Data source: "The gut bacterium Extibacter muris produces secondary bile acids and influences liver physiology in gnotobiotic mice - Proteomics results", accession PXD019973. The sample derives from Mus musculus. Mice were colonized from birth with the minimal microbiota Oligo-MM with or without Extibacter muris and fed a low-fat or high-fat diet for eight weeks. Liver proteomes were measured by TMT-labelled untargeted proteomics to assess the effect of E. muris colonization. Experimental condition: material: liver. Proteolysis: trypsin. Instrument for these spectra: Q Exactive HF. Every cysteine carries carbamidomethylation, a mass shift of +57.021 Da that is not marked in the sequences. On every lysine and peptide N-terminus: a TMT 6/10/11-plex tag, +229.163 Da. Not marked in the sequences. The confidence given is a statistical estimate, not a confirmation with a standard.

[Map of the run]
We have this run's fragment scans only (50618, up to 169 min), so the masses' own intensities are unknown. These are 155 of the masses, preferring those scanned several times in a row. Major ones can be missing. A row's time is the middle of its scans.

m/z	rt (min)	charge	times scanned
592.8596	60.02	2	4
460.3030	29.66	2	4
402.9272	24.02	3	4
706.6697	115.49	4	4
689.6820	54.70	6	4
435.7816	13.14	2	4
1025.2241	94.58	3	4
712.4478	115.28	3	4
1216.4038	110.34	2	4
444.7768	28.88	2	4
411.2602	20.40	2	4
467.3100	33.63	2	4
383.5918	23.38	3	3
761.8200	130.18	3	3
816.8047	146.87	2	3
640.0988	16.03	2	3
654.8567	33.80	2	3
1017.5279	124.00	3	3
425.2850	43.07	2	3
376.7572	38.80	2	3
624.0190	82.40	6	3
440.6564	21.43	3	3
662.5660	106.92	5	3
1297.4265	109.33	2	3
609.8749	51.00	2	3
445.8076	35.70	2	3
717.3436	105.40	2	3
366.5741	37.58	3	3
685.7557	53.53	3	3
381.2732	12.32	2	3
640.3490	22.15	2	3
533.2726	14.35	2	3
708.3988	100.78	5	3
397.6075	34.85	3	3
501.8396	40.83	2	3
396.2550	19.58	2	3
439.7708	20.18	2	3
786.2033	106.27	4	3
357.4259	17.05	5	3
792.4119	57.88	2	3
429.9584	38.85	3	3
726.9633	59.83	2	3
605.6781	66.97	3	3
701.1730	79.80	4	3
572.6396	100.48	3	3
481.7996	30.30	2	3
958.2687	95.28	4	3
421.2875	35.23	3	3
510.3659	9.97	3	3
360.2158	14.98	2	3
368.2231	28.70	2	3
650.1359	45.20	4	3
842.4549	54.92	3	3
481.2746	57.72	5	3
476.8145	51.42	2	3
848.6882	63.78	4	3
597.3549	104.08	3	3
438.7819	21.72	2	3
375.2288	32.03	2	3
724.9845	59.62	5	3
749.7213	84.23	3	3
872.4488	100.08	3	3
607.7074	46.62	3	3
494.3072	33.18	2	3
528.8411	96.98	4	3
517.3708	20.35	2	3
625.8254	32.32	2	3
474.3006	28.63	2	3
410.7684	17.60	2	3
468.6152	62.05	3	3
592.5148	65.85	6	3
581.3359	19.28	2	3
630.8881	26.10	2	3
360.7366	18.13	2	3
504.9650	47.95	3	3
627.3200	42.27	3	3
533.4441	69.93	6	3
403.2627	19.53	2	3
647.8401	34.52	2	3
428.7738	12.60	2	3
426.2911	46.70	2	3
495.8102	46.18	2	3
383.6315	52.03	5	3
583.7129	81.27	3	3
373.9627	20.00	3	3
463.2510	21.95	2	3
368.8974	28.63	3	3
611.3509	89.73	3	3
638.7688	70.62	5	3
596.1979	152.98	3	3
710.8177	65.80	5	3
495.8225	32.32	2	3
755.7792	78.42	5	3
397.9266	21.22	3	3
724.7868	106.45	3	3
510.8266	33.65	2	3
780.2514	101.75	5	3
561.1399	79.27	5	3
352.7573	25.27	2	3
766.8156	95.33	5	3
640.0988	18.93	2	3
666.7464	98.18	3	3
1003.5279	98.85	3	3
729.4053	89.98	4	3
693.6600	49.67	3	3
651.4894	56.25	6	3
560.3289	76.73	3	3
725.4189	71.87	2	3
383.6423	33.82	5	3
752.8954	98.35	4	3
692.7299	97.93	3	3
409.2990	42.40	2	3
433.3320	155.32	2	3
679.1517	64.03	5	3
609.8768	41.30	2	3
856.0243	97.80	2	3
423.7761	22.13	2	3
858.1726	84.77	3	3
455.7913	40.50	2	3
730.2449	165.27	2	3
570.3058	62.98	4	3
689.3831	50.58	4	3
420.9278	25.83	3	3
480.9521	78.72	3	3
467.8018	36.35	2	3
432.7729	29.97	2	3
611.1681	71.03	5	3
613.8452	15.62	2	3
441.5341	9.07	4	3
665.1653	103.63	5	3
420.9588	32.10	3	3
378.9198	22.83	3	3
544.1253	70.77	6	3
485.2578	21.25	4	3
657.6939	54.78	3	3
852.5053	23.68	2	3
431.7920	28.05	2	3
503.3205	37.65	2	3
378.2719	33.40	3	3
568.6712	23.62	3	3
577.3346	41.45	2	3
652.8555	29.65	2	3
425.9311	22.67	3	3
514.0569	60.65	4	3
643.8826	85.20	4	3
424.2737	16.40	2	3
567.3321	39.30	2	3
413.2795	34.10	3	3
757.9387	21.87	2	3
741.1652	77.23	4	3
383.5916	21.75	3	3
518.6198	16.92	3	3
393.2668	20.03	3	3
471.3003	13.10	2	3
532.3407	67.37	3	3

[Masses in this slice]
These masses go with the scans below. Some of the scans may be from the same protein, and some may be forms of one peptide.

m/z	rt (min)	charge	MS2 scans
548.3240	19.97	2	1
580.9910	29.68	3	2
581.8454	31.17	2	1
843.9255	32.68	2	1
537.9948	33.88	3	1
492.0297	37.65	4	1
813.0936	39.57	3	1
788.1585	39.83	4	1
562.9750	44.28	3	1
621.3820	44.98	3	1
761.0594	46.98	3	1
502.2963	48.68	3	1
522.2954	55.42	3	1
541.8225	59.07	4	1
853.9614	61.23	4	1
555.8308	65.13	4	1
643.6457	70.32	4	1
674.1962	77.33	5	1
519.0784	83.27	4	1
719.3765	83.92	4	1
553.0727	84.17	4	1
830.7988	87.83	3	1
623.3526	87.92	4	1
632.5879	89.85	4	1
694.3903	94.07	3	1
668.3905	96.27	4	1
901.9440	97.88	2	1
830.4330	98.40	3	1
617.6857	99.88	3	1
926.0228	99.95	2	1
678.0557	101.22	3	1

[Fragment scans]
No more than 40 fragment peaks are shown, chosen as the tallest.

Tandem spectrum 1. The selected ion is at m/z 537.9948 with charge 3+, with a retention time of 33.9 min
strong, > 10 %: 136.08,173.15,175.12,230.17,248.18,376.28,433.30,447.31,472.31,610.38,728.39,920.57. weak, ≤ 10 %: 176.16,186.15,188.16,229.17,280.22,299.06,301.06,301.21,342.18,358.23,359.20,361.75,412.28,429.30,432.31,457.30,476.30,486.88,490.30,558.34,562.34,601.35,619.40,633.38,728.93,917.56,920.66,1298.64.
Candidate sequences:
1) KYTQAEGK (confidence 99%)
Identified fragments: Y immonium (136.08); tag ion (230.17); y1+ (376.28); y2+ (433.30); b4++ (490.30); y3+ (562.34); y4+ (633.38)

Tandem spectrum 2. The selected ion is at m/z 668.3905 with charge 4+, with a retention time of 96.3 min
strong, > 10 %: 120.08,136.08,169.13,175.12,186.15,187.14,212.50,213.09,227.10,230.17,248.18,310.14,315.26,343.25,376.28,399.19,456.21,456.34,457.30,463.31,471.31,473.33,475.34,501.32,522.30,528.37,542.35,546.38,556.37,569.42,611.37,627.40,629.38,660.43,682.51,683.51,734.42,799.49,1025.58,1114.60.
Candidate sequences:
1) LGAASLGSNDPETQVVLINAIK with an M+2 precursor (confidence 85%)
Identified fragments: tag ion (230.17); a1+ (315.26); b1+ (343.25); y1+ (376.28); int PETQ (456.21); b3+ (471.31); b4+ (542.35); b5-H2O+ (611.37); b5+ (629.38); b7+ (799.49)

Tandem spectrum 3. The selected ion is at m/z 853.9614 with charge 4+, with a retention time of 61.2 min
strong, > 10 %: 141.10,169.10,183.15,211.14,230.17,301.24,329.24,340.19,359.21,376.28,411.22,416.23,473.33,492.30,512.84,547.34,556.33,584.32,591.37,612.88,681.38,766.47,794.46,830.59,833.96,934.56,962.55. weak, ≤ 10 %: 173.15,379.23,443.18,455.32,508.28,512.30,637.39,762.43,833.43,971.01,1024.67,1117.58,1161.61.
Candidate sequences:
1) EGPAPIPAPLEATGSEPTEDAEGHKPK (confidence 90%)
Identified fragments: int PA-CO (141.10); int PA (169.10); int PI-CO (183.15); int PI (211.14); tag ion (230.17); int PLE (340.19); b1+ (359.21); y1+ (376.28); int PAPI (379.23); int APLE (411.22); b2+ (416.23); int PTED (443.18); y2-H2O+ (455.32); y2+ (473.33); int PAPLE (508.28); y5++ (512.84); a4+ (556.33); b4+ (584.32); y7++ (612.88); b5+ (681.38); a6+ (766.47); b6+ (794.46); y3+ (830.59); y11++ (833.96); a8+ (934.56); b8+ (962.55); y5+ (1024.67)

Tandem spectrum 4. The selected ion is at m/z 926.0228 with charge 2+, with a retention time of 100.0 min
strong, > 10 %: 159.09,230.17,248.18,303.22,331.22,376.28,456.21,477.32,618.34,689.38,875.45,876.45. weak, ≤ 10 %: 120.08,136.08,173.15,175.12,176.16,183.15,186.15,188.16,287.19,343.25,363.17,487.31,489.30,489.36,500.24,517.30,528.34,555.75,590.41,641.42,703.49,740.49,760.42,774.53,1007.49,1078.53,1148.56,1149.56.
Candidate sequences:
1) TWTAADMAALITK (confidence 99%)
Identified fragments: W immonium (159.09); tag ion (230.17); a1+ (303.22); b1+ (331.22); y1+ (376.28); y2+ (477.32); a2+ (489.30); b2+ (517.30); y3+ (590.41); b3+ (618.34); b4+ (689.38); y4+ (703.49); b5+ (760.42); y5+ (774.53); b6+ (875.45); b6+ isotope (876.45); b9+ (1148.56)

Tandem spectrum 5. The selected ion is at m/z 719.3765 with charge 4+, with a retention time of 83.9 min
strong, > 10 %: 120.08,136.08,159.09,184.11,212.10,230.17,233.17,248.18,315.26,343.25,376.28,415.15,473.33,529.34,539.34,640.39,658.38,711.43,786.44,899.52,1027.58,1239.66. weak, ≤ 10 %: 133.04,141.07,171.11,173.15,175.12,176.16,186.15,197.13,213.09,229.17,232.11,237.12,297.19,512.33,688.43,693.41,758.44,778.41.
Candidate sequences:
1) IWEQIQPDLHTNAECVATYK (confidence 99%)
Identified fragments: C(cam) immonium (133.04); Y immonium (136.08); W immonium (159.09); int VA (171.11); int PD (213.09); tag ion (230.17); a1+ (315.26); b1+ (343.25); y1+ (376.28); b2+ (529.34); y2+ (539.34); y3+ (640.39); b3+ (658.38); y4-H2O+ (693.41); y4+ (711.43); a4+ (758.44); b4+ (786.44); b5+ (899.52); b6+ (1027.58); b8+ (1239.66)

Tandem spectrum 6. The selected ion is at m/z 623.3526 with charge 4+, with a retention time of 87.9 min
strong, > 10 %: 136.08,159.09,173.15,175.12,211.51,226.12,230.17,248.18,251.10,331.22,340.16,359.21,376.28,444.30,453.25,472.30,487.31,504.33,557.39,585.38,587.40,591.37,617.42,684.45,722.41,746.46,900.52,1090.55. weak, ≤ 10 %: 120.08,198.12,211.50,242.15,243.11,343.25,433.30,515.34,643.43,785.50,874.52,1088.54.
Candidate sequences:
1) EIIVTDYTPQNLQELQK (confidence 99%)
Identified fragments: Y immonium (136.08); int PQ-CO (198.12); int PQ (226.12); tag ion (230.17); int LQ (242.15); int QN (243.11); a1+ (331.22); int PQN (340.16); b1+ (359.21); y1+ (376.28); a2+ (444.30); int PQNL (453.25); b2+ (472.30); y2-NH3+ (487.31); y2+ (504.33); a3+ (557.39); b3+ (585.38); y3+ (617.42); b4+ (684.45); y4+ (746.46); b5+ (785.50); y5+ (874.52); b6+ (900.52)

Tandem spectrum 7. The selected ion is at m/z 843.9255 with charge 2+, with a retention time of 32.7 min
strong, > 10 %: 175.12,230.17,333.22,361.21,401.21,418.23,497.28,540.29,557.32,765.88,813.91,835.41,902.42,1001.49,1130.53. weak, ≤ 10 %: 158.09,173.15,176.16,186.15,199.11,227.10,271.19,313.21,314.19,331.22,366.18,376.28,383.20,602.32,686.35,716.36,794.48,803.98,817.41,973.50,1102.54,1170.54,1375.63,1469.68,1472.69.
Candidate sequences:
1) MGPSGGEGVEPERR (confidence 99%)
Identified fragments: y1-NH3+ (158.09); y1+ (175.12); int EP-CO (199.11); int EP (227.10); tag ion (230.17); y2-H2O+ (313.21); y2-NH3+ (314.19); y2+ (331.22); a1+ (333.22); b1+ (361.21); int PER (383.20); b2+ (418.23); y4-NH3+ (540.29); y4+ (557.32); b4+ (602.32); b6+ (716.36); precursor-NH3++ (835.41); b8+ (902.42); a9+ (973.50); b9+ (1001.49); a10+ (1102.54); b10+ (1130.53)

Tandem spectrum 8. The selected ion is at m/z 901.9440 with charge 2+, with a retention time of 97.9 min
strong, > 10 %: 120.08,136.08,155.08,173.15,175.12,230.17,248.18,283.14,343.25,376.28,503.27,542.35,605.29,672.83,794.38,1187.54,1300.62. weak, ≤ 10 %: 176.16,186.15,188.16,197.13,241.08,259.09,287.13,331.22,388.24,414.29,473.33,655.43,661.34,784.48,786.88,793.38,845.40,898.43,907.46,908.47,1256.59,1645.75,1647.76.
Candidate sequences:
1) TGDTGMLPANYVEAI with a sodium ion in place of a proton (+21.982 Da) (unlocalised) (confidence 40%)
Identified fragments: Y immonium (136.08); tag ion (230.17); int PAN (283.14); b1+ (331.22); b2+ (388.24); b3+ (503.27); b5+ (661.34); y8+ (898.43); y12+ (1300.62)

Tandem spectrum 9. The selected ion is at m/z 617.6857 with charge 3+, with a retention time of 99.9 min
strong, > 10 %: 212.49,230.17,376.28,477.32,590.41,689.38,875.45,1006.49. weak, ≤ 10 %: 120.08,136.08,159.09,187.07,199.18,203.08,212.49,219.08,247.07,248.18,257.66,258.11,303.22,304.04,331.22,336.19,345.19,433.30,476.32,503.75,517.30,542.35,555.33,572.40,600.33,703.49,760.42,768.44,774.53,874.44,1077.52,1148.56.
The same neutral mass as scan 4, in a different charge state and at about the same time. The peaks in common include scan 4's b5+, b6+, b9+, y1+, y2+, y3+, y4+ and y5+.
Candidate sequences:
1) TWTAADMAALITK (confidence 99%)
Identified fragments: W immonium (159.09); int AD (187.07); int MA (203.08); int DM-CO (219.08); tag ion (230.17); int DM (247.07); int AAD (258.11); a1+ (303.22); b1+ (331.22); y1+ (376.28); y2+ (477.32); b2+ (517.30); y3-H2O+ (572.40); y3+ (590.41); b3-H2O+ (600.33); b4+ (689.38); y4+ (703.49); b5+ (760.42); y5+ (774.53); b6+ (875.45); b7+ (1006.49); b8+ (1077.52); b9+ (1148.56)

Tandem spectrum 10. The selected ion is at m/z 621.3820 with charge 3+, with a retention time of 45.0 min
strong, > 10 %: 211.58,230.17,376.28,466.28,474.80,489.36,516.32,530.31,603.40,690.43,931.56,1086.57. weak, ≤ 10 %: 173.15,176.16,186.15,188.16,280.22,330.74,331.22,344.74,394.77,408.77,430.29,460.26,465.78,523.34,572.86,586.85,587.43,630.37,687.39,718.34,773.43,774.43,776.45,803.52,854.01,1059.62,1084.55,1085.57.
Candidate sequences:
1) KTQDQISNIK (confidence 99%)
Identified fragments: tag ion (230.17); b2++ (344.74); y1+ (376.28); b3++ (408.77); b4++ (466.28); y2+ (489.36); b5++ (530.31); b6++ (586.85); b1+ (587.43); y3+ (603.40); b7++ (630.37); b8++ (687.39); y4+ (690.43); y5+ (803.52); b4+ (931.56); b5+ (1059.62)

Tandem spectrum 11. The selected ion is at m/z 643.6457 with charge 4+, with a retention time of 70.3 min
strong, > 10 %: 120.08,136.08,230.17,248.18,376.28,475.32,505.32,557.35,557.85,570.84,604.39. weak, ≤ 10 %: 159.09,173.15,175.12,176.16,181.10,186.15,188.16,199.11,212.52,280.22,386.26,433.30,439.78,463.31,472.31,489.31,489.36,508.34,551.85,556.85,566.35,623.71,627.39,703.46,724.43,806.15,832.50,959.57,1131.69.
Candidate sequences:
1) KFSGVYLEKEVVEK (confidence 99%)
Identified fragments: F immonium (120.08); Y immonium (136.08); tag ion (230.17); y1+ (376.28); b4++ (439.78); b5++ (489.31); y2+ (505.32); b6++ (570.84); y3+ (604.39); b10+++ (623.71); b7++ (627.39); y4+ (703.46); y5+ (832.50)

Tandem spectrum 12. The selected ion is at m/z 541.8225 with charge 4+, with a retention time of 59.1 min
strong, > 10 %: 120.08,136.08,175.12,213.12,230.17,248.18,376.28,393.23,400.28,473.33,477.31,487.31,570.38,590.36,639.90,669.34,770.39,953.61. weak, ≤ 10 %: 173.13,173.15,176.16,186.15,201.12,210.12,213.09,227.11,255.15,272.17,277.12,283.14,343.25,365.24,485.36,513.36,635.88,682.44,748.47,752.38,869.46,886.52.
Candidate sequences:
1) YFETVVSRPGLGKPR (confidence 99%)
Identified fragments: F immonium (120.08); Y immonium (136.08); int TV-CO (173.13); y1+ (175.12); int TV (201.12); tag ion (230.17); y2-NH3+ (255.15); y2+ (272.17); int FE (277.12); a1+ (365.24); b1+ (393.23); y5++ (400.28); y7++ (477.31); y9-NH3++ (590.36); y10-NH3++ (639.90); b3+ (669.34); int PGLGK (682.44); y12++ (748.47); b4-H2O+ (752.38); b4+ (770.39); b5+ (869.46); y14++ (886.52); y7+ (953.61)

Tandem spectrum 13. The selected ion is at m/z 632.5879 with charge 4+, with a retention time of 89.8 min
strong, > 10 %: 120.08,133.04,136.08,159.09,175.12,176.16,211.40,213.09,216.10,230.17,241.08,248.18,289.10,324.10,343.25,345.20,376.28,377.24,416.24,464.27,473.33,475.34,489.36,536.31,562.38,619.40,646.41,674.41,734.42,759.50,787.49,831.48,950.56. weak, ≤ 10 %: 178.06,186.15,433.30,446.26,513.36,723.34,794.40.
Candidate sequences:
1) FSPLLYCQSQELPN(deam)GSVK with an M+1 precursor (confidence 90%)
Identified fragments: F immonium (120.08); C(cam) immonium (133.04); Y immonium (136.08); int PN(deam) (213.09); int QS (216.10); tag ion (230.17); int CQ (289.10); int YC (324.10); y1+ (376.28); b1+ (377.24); y6++ (416.24); b2-H2O+ (446.26); b2+ (464.27); y2+ (475.34); y3+ (562.38); y4+ (619.40); a4+ (646.41); b4+ (674.41); y5+ (734.42); a5+ (759.50); b5+ (787.49); y6+ (831.48); b6+ (950.56)

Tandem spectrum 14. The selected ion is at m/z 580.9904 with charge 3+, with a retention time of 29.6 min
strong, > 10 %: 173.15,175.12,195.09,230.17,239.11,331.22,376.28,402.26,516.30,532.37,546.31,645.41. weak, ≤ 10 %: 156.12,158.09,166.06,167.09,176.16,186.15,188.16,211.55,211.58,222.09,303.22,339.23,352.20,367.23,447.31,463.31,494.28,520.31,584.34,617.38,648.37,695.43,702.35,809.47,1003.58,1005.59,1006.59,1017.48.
Candidate sequences:
1) HKWEQAGAAER (confidence 99%)
Identified fragments: y1-NH3+ (158.09); y1+ (175.12); tag ion (230.17); a1+ (339.23); b1+ (367.23); b4++ (520.31); b5++ (584.34); b7++ (648.37); y7+ (702.35); y9+ (1017.48)

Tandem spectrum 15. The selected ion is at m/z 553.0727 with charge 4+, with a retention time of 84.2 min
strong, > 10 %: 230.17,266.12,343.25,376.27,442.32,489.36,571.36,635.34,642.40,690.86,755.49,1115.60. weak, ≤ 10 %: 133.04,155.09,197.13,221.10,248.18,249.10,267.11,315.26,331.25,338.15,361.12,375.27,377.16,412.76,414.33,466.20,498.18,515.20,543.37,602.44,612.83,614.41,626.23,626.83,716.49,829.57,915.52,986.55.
Candidate sequences:
1) LVEALCAEHQINLIK (confidence 99%)
Identified fragments: C(cam) immonium (133.04); tag ion (230.17); int EH-H2O (249.10); int HQ (266.12); int EH (267.11); a1+ (315.26); int AEH (338.15); b1+ (343.25); int CAE (361.12); y1+ (376.27); a2+ (414.33); b2+ (442.32); int AEHQ (466.20); y2+ (489.36); int CAEH (498.18); a3+ (543.37); b3+ (571.36); y3+ (602.44); a4+ (614.41); b9++ (626.83); b4+ (642.40); b10++ (690.86); y4+ (716.49); b5+ (755.49); y5+ (829.57); b6+ (915.52); b7+ (986.55); b8+ (1115.60)

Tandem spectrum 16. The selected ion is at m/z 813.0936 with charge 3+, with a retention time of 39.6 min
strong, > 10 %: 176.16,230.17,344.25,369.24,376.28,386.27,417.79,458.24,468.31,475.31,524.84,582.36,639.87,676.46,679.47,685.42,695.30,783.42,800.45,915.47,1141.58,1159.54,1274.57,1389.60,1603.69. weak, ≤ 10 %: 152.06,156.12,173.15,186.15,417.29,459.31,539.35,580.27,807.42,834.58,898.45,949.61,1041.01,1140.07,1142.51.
Candidate sequences:
1) RVAEDDEDDDVDTKK (confidence 99%)
Identified fragments: tag ion (230.17); y1+ (376.28); b1+ (386.27); y3++ (417.79); b6++ (458.24); int TK (459.31); b2-NH3+ (468.31); y4++ (475.31); y5++ (524.84); b3-NH3+ (539.35); b8++ (580.27); y6++ (582.36); y7++ (639.87); b4+ (685.42); b10++ (695.30); b5-NH3+ (783.42); b5+ (800.45); precursor-NH3+++ (807.42); y3+ (834.58); b6-NH3+ (898.45); b6+ (915.47); y4+ (949.61); b8-NH3+ (1142.51); b8+ (1159.54); b9+ (1274.57); b10+ (1389.60); b12+ (1603.69)

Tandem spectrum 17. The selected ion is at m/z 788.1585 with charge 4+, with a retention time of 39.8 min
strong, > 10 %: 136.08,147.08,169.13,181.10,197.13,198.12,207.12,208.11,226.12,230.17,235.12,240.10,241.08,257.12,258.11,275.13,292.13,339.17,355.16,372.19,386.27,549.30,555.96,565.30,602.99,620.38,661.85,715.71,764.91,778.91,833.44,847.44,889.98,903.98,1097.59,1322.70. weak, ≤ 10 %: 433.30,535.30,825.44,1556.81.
Candidate sequences:
1) RPTEQQQPQPHHIPTSAPVYQQPQQ (confidence 90%)
Identified fragments: Y immonium (136.08); y1+ (147.08); int PV-CO (169.13); int PV (197.13); int QP-CO (198.12); int PH-CO (207.12); int QP (226.12); tag ion (230.17); int PH (235.12); y2-H2O+ (257.12); y2-NH3+ (258.11); y2+ (275.13); int YQ (292.13); y3-NH3+ (355.16); y3+ (372.19); b1+ (386.27); b7++ (549.30); b12+++ (565.30); b13+++ (602.99); b9++ (661.85); b11++ (778.91); b12++ (847.44); b13++ (903.98); b7+ (1097.59); b9+ (1322.70); b11+ (1556.81)

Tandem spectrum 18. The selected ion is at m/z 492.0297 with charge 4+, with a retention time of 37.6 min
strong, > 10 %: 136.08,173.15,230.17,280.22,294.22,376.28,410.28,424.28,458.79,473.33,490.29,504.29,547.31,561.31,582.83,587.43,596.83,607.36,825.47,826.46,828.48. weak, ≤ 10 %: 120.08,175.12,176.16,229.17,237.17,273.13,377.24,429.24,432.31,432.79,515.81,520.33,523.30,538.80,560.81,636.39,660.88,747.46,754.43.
Candidate sequences:
1) KPYCNAHYPK (confidence 99%)
Identified fragments: Y immonium (136.08); tag ion (230.17); y2++ (237.17); b1++ (294.22); y1+ (376.28); b3++ (424.28); y2+ (473.33); b4++ (504.29); b5++ (561.31); b1+ (587.43); b6++ (596.83); y3+ (636.39)

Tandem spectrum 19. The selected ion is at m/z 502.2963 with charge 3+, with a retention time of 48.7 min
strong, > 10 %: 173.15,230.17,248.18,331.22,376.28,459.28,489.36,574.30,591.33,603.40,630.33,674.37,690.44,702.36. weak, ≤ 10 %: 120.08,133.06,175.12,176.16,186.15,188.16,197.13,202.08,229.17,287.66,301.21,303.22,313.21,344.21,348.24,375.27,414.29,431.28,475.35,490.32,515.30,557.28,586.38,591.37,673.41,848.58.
Relative to scan 10, this peptide measures about 357.26 Da lighter. Shared peaks include scan 10's y1+, y2+, y3+ and y4+. Shifted by that mass: that scan's b4+ to 574.30 (b3+ here), b5+ to 702.36 (b4+ here).
Candidate sequences:
1) TQDQISNIK (confidence 99%)
Identified fragments: int SN (202.08); tag ion (230.17); a1+ (303.22); b1+ (331.22); y1+ (376.28); a2+ (431.28); b2+ (459.28); y2+ (489.36); b3-NH3+ (557.28); b3+ (574.30); y3-NH3+ (586.38); y3+ (603.40); y4-NH3+ (673.41); a4+ (674.37); y4+ (690.44); b4+ (702.36)

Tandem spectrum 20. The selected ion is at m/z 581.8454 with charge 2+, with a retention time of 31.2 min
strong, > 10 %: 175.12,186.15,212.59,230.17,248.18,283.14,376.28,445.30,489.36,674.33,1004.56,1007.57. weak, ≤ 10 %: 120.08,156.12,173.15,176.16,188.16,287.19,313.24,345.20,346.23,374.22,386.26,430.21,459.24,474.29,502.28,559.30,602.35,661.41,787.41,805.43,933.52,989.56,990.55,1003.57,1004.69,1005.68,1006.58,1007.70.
Candidate sequences:
1) GSQGDIK (confidence 99%)
Identified fragments: tag ion (230.17); b1+ (287.19); a2+ (346.23); b2+ (374.22); y1+ (376.28); a3+ (474.29); y2+ (489.36); b3+ (502.28); b4+ (559.30); y4+ (661.41); b5+ (674.33); b6+ (787.41)

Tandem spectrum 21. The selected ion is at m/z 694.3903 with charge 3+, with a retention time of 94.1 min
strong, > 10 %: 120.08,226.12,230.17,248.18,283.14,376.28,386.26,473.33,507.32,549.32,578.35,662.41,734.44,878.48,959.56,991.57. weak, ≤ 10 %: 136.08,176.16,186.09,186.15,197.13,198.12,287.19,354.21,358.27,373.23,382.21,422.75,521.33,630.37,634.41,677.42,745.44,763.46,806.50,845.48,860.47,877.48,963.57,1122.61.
Candidate sequences:
1) GVYLTDIMPQGVAMK (confidence 99%)
Identified fragments: Y immonium (136.08); int QG (186.09); int PQ-CO (198.12); int PQ (226.12); tag ion (230.17); int PQG (283.14); b1+ (287.19); a2+ (358.27); y1+ (376.28); int PQGV (382.21); b2+ (386.26); y2+ (507.32); a3+ (521.33); b3+ (549.32); y3+ (578.35); a4+ (634.41); b4+ (662.41); y4+ (677.42); y5+ (734.44); b5-H2O+ (745.44); b5+ (763.46); y6-NH3+ (845.48); b6-H2O+ (860.47); b6+ (878.48); y7+ (959.56); a7+ (963.57); b7+ (991.57); b8+ (1122.61)

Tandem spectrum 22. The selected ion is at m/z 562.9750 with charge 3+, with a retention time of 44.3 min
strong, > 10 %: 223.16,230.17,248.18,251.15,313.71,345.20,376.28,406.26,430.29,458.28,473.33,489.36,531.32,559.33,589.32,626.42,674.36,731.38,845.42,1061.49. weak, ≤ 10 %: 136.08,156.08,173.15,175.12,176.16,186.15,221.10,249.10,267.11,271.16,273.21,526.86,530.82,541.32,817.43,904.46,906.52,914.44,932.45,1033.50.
Candidate sequences:
1) ELSDEELHEK (confidence 20%)
2) DHATEELGDLK with an M+1 precursor (confidence 5%)
Identified fragments, taking the likeliest candidate: tag ion (230.17); y1+ (376.28); b3-H2O+ (541.32); b3+ (559.33); b4+ (674.36); b6-H2O+ (914.44); b6+ (932.45)

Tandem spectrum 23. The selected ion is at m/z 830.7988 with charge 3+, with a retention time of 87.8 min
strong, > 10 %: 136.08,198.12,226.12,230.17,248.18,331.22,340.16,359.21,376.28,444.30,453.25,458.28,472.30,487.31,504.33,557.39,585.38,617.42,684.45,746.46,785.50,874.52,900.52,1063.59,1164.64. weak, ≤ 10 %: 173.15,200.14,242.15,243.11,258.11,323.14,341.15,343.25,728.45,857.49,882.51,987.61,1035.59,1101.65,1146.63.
The same neutral mass as scan 6, in a different charge state and at about the same time. Shared peaks include that scan's b4+, b5+, b6+, y1+, y2+, y3+, y4+ and y5+.
Candidate sequences:
1) EIIVTDYTPQNLQELQK (confidence 99%)
Identified fragments: Y immonium (136.08); int PQ-CO (198.12); int PQ (226.12); tag ion (230.17); int LQ (242.15); int QN (243.11); int QE (258.11); a1+ (331.22); int PQN (340.16); b1+ (359.21); y1+ (376.28); a2+ (444.30); int PQNL (453.25); b2+ (472.30); y2-NH3+ (487.31); y2+ (504.33); a3+ (557.39); b3+ (585.38); y3+ (617.42); b4+ (684.45); y4-H2O+ (728.45); y4+ (746.46); b5+ (785.50); y5-NH3+ (857.49); y5+ (874.52); b6-H2O+ (882.51); b6+ (900.52); y6+ (987.61); a7+ (1035.59); b7+ (1063.59); y7+ (1101.65); b8-H2O+ (1146.63); b8+ (1164.64)

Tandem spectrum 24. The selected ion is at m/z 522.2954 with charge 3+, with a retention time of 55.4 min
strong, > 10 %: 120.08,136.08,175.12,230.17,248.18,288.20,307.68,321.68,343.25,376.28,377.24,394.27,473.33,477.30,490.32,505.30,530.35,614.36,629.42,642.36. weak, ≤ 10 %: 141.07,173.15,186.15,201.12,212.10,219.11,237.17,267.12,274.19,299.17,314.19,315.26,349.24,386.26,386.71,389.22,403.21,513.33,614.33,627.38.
Candidate sequences:
1) FQHYMVGPK (confidence 99%)
Identified fragments: F immonium (120.08); Y immonium (136.08); tag ion (230.17); y2++ (237.17); b3++ (321.68); a1+ (349.24); y1+ (376.28); b1+ (377.24); b4++ (403.21); y2+ (473.33); a2+ (477.30); b2+ (505.30); y3+ (530.35); a3+ (614.36); y4+ (629.42); b3+ (642.36)

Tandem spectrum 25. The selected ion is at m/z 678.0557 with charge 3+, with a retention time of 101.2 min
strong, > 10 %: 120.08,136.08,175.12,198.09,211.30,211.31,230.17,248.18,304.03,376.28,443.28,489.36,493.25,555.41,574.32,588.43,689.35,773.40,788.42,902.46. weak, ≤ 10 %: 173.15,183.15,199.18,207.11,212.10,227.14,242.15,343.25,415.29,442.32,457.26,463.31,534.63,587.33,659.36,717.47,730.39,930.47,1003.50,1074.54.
Candidate sequences:
1) GGVMDVNTALQEVLK (confidence 99%)
Identified fragments: tag ion (230.17); int LQ (242.15); y1+ (376.28); a3+ (415.29); b3+ (443.28); y2+ (489.36); b4+ (574.32); y3+ (588.43); b5+ (689.35); y4+ (717.47); b6+ (788.42); b7+ (902.46); b8+ (1003.50); b9+ (1074.54)

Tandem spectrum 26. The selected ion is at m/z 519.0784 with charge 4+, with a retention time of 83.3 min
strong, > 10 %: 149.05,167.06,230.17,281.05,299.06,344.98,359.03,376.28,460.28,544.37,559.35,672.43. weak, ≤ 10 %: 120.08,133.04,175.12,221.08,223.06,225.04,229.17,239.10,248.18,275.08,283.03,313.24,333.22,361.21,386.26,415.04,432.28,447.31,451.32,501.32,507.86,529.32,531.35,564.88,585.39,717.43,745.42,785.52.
Candidate sequences:
1) MVVLLCNLKPAK (confidence 99%)
Identified fragments: C(cam) immonium (133.04); tag ion (230.17); a1+ (333.22); b1+ (361.21); y1+ (376.28); a2+ (432.28); y2+ (447.31); y4++ (451.32); b2+ (460.28); y5++ (507.86); a3+ (531.35); y3+ (544.37); b3+ (559.35); y6++ (564.88); int NLK (585.39); b4+ (672.43); int CNLK (745.42); b5+ (785.52)

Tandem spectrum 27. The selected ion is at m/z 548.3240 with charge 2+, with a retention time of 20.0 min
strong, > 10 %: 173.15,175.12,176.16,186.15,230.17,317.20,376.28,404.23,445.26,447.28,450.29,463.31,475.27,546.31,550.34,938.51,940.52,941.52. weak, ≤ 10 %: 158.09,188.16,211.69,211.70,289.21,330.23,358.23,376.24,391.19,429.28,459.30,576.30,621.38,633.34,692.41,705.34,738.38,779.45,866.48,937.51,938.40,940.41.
Candidate sequences:
1) SSAASSK (confidence 99%)
Identified fragments: tag ion (230.17); a1+ (289.21); b1+ (317.20); a2+ (376.24); y1+ (376.28); b2+ (404.23); a3+ (447.28); y2+ (463.31); b3+ (475.27); b4+ (546.31); y3+ (550.34); y4+ (621.38); b5+ (633.34); y5+ (692.41); y6+ (779.45)

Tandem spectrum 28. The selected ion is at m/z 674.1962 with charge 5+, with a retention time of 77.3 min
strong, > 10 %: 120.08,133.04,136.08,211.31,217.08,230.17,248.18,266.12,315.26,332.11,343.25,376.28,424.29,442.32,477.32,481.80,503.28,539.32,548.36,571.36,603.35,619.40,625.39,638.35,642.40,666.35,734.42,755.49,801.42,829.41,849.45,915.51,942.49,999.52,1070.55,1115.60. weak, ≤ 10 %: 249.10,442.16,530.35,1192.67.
Compared with scan 15, this peptide measures about 1157.68 Da heavier. The peaks in common include scan 15's b1+, b2+, b3+, b4+, b5+, b6+, b8+ and y1+.
Candidate sequences:
1) LVEALCAEHQINLIKVDDNKK (confidence 99%)
Identified fragments: C(cam) immonium (133.04); tag ion (230.17); a1+ (315.26); b1+ (343.25); y1+ (376.28); y3++ (424.29); b2+ (442.32); y4++ (481.80); y5++ (539.32); b3+ (571.36); y10+++ (625.39); b4+ (642.40); b5+ (755.49); b6+ (915.51); b8+ (1115.60)
Looks chimeric with: LCYYIGATDDAATK, charge 3, m/z 674.02; its peaks: y2+ (477.32); b2+ (503.28); y3+ (548.36); y4+ (619.40); b3+ (666.35); y5+ (734.42); b4+ (829.41); y6+ (849.45); b5+ (942.49); b6+ (999.52); b7+ (1070.55)

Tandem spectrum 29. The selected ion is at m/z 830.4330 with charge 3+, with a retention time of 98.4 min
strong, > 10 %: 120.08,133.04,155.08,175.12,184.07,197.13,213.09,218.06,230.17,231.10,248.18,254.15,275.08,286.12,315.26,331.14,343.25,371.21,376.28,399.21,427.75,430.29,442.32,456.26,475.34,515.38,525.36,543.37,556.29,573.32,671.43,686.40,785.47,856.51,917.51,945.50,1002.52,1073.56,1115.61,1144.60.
Candidate sequences:
1) LSLQNCGLTEAGCGILPGMLR (confidence 99%)
Identified fragments: C(cam) immonium (133.04); int PG (155.08); y1+ (175.12); int TE-H2O (213.09); int CG (218.06); tag ion (230.17); int TE (231.10); int NC (275.08); int PGM (286.12); a1+ (315.26); int CGL (331.14); b1+ (343.25); int LPGM (399.21); b2+ (430.29); a3+ (515.38); b3-H2O+ (525.36); b3+ (543.37); y5-NH3+ (556.29); y5+ (573.32); b4+ (671.43); y6+ (686.40); b5+ (785.47); y8+ (856.51); a6+ (917.51); b6+ (945.50); b7+ (1002.52); y10+ (1073.56); b8+ (1115.61); y11+ (1144.60)

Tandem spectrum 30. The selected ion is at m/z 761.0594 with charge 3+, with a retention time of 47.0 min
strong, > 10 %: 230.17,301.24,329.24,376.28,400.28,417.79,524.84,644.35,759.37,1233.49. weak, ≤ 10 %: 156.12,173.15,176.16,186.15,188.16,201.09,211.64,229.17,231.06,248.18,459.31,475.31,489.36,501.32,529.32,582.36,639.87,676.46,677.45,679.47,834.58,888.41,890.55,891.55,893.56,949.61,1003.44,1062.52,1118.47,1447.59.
Relative to scan 16, this peptide measures about 156.10 Da lighter. Recurring here: scan 16's y1+, y3+, y3++, y4+, y4++, y5++, y6++ and y7++. Moved by the same mass: scan 16's b4+ to 529.32 (b3+ here), b5+ to 644.35 (b4+ here), b6+ to 759.37 (b5+ here), b8+ to 1003.44 (b7+ here), b9+ to 1118.47 (b8+ here).
Candidate sequences:
1) VAEDDEDDDVDTKK (confidence 99%)
Identified fragments: int AE (201.09); tag ion (230.17); int DD (231.06); a1+ (301.24); b1+ (329.24); y1+ (376.28); b2+ (400.28); y3++ (417.79); int TK (459.31); y4++ (475.31); a3+ (501.32); y5++ (524.84); b3+ (529.32); y6++ (582.36); y7++ (639.87); b4+ (644.35); b5+ (759.37); y3+ (834.58); b6+ (888.41); y4+ (949.61); b7+ (1003.44); b8+ (1118.47); b9+ (1233.49); b11+ (1447.59)

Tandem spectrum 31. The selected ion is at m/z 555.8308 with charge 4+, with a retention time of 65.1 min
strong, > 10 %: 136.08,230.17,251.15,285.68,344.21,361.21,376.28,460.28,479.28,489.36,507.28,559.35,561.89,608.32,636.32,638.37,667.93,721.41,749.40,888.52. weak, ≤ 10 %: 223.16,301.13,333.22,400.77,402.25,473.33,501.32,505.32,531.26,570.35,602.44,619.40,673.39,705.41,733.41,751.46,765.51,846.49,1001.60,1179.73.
Candidate sequences:
1) NYELHPDKYILK (confidence 99%)
Identified fragments: Y immonium (136.08); int LH-CO (223.16); tag ion (230.17); int LH (251.15); b1+ (344.21); y1+ (376.28); a2+ (479.28); y2+ (489.36); b2+ (507.28); y5++ (561.89); int PDK (570.35); y3+ (602.44); a3+ (608.32); y6++ (619.40); b3+ (636.32); y7++ (667.93); a4+ (721.41); int PDKY (733.41); b4+ (749.40); y4+ (765.51); int PDKYI (846.49)
Looks chimeric with: MVVNEGADGGQSVYHIHLHVLGGR, charge 5, m/z 555.69; its peaks: y4+ (402.25); b2+ (460.28); y5+ (501.32); b3+ (559.35); y6+ (638.37); b4+ (673.39); y7+ (751.46); y8+ (888.52); y9+ (1001.60)

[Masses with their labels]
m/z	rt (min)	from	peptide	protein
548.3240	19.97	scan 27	SSAASSK	Tsfm
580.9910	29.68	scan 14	HKWEQAGAAER	H2-D1 (or a close relative)
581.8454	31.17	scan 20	GSQGDIK	Pdlim5
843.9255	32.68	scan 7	MGPSGGEGVEPERR	Lasp1
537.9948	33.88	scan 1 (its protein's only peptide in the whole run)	KYTQAEGK	Acyp1 (rests on one peptide)
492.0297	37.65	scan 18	KPYCNAHYPK	Lasp1 (or a close relative)
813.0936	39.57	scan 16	RVAEDDEDDDVDTKK	Ptma
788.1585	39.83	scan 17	RPTEQQQPQPHHIPTSAPVYQQPQQ	Lasp1
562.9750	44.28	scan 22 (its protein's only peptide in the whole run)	ELSDEELHEK (only a guess)	Gvin1, if the peptide is right (rests on one peptide)
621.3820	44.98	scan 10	KTQDQISNIK	Lasp1
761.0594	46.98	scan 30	VAEDDEDDDVDTKK	Ptma
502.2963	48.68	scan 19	TQDQISNIK	Lasp1
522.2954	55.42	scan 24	FQHYMVGPK	Inmt
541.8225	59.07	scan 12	YFETVVSRPGLGKPR	a variant or close relative of H2-D1
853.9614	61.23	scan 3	EGPAPIPAPLEATGSEPTEDAEGHKPK	Pdzk1
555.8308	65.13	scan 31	NYELHPDKYILK	Ctsd
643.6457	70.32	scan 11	KFSGVYLEKEVVEK	Inmt
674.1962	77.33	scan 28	LVEALCAEHQINLIKVDDNKK	Rps12
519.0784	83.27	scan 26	MVVLLCNLKPAK	Aimp1
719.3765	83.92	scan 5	IWEQIQPDLHTNAECVATYK	Aimp1
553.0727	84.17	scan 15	LVEALCAEHQINLIK	Rps12
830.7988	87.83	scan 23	EIIVTDYTPQNLQELQK	Inmt
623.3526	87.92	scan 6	EIIVTDYTPQNLQELQK	Inmt
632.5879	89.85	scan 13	FSPLLYCQSQELPN(deam)GSVK with an M+1 precursor	Pdzk1
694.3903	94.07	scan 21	GVYLTDIMPQGVAMK	Pdzk1
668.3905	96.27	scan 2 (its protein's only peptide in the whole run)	LGAASLGSNDPETQVVLINAIK with an M+2 precursor	Tln2 (rests on one peptide)
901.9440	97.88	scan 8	TGDTGMLPANYVEAI with a sodium ion in place of a proton (+21.982 Da) (unlocalised) (only a guess)	Lasp1, if the peptide is right
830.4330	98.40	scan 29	LSLQNCGLTEAGCGILPGMLR	Rnh1
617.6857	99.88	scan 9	TWTAADMAALITK	H2-D1 (or a close relative)
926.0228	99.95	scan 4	TWTAADMAALITK	H2-D1 (or a close relative)
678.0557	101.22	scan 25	GGVMDVNTALQEVLK	Rps12

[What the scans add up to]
- Scans 3, 13 and 21: 3 peptides of Na(+)/H(+) exchange regulatory cofactor NHE-RF3 (Pdzk1, Q9JIL4). These scans cover residues 157-171 and 333-377 of its 519 residues.
- Scans 4, 9, 12 and 14: 3 peptides of H-2 class I histocompatibility antigen, D-K alpha chain (H2-D1, P14426) or of its close relatives.
- Scans 5 and 26: 2 peptides of Aminoacyl tRNA synthase complex-interacting multifunctional protein 1 (Aimp1, P31230). These scans cover residues 204-215 and 268-287 of its 310 residues.
- Scans 6, 11, 23 and 24: 3 peptides of Indolethylamine N-methyltransferase (Inmt, P40936). These scans cover residues 81-97 and 202-224 of its 264 residues.
- Scans 7, 10, 17, 18 and 19: 5 peptides of LIM and SH3 domain protein 1 (Lasp1, Q61792). These scans cover residues 50-59, 112-121, 131-144 and 154-178 of its 263 residues. 1 of the peptides could also come from a close relative. Scan 8 may belong here too.
- Scans 15, 25 and 28: 3 peptides of Small ribosomal subunit protein eS12 (Rps12, P63323). These scans cover residues 9-23 and 64-84 of its 132 residues.
- Scans 16 and 30: 2 peptides of Prothymosin alpha (Ptma, P26350). These scans cover residues 90-104 of its 111 residues.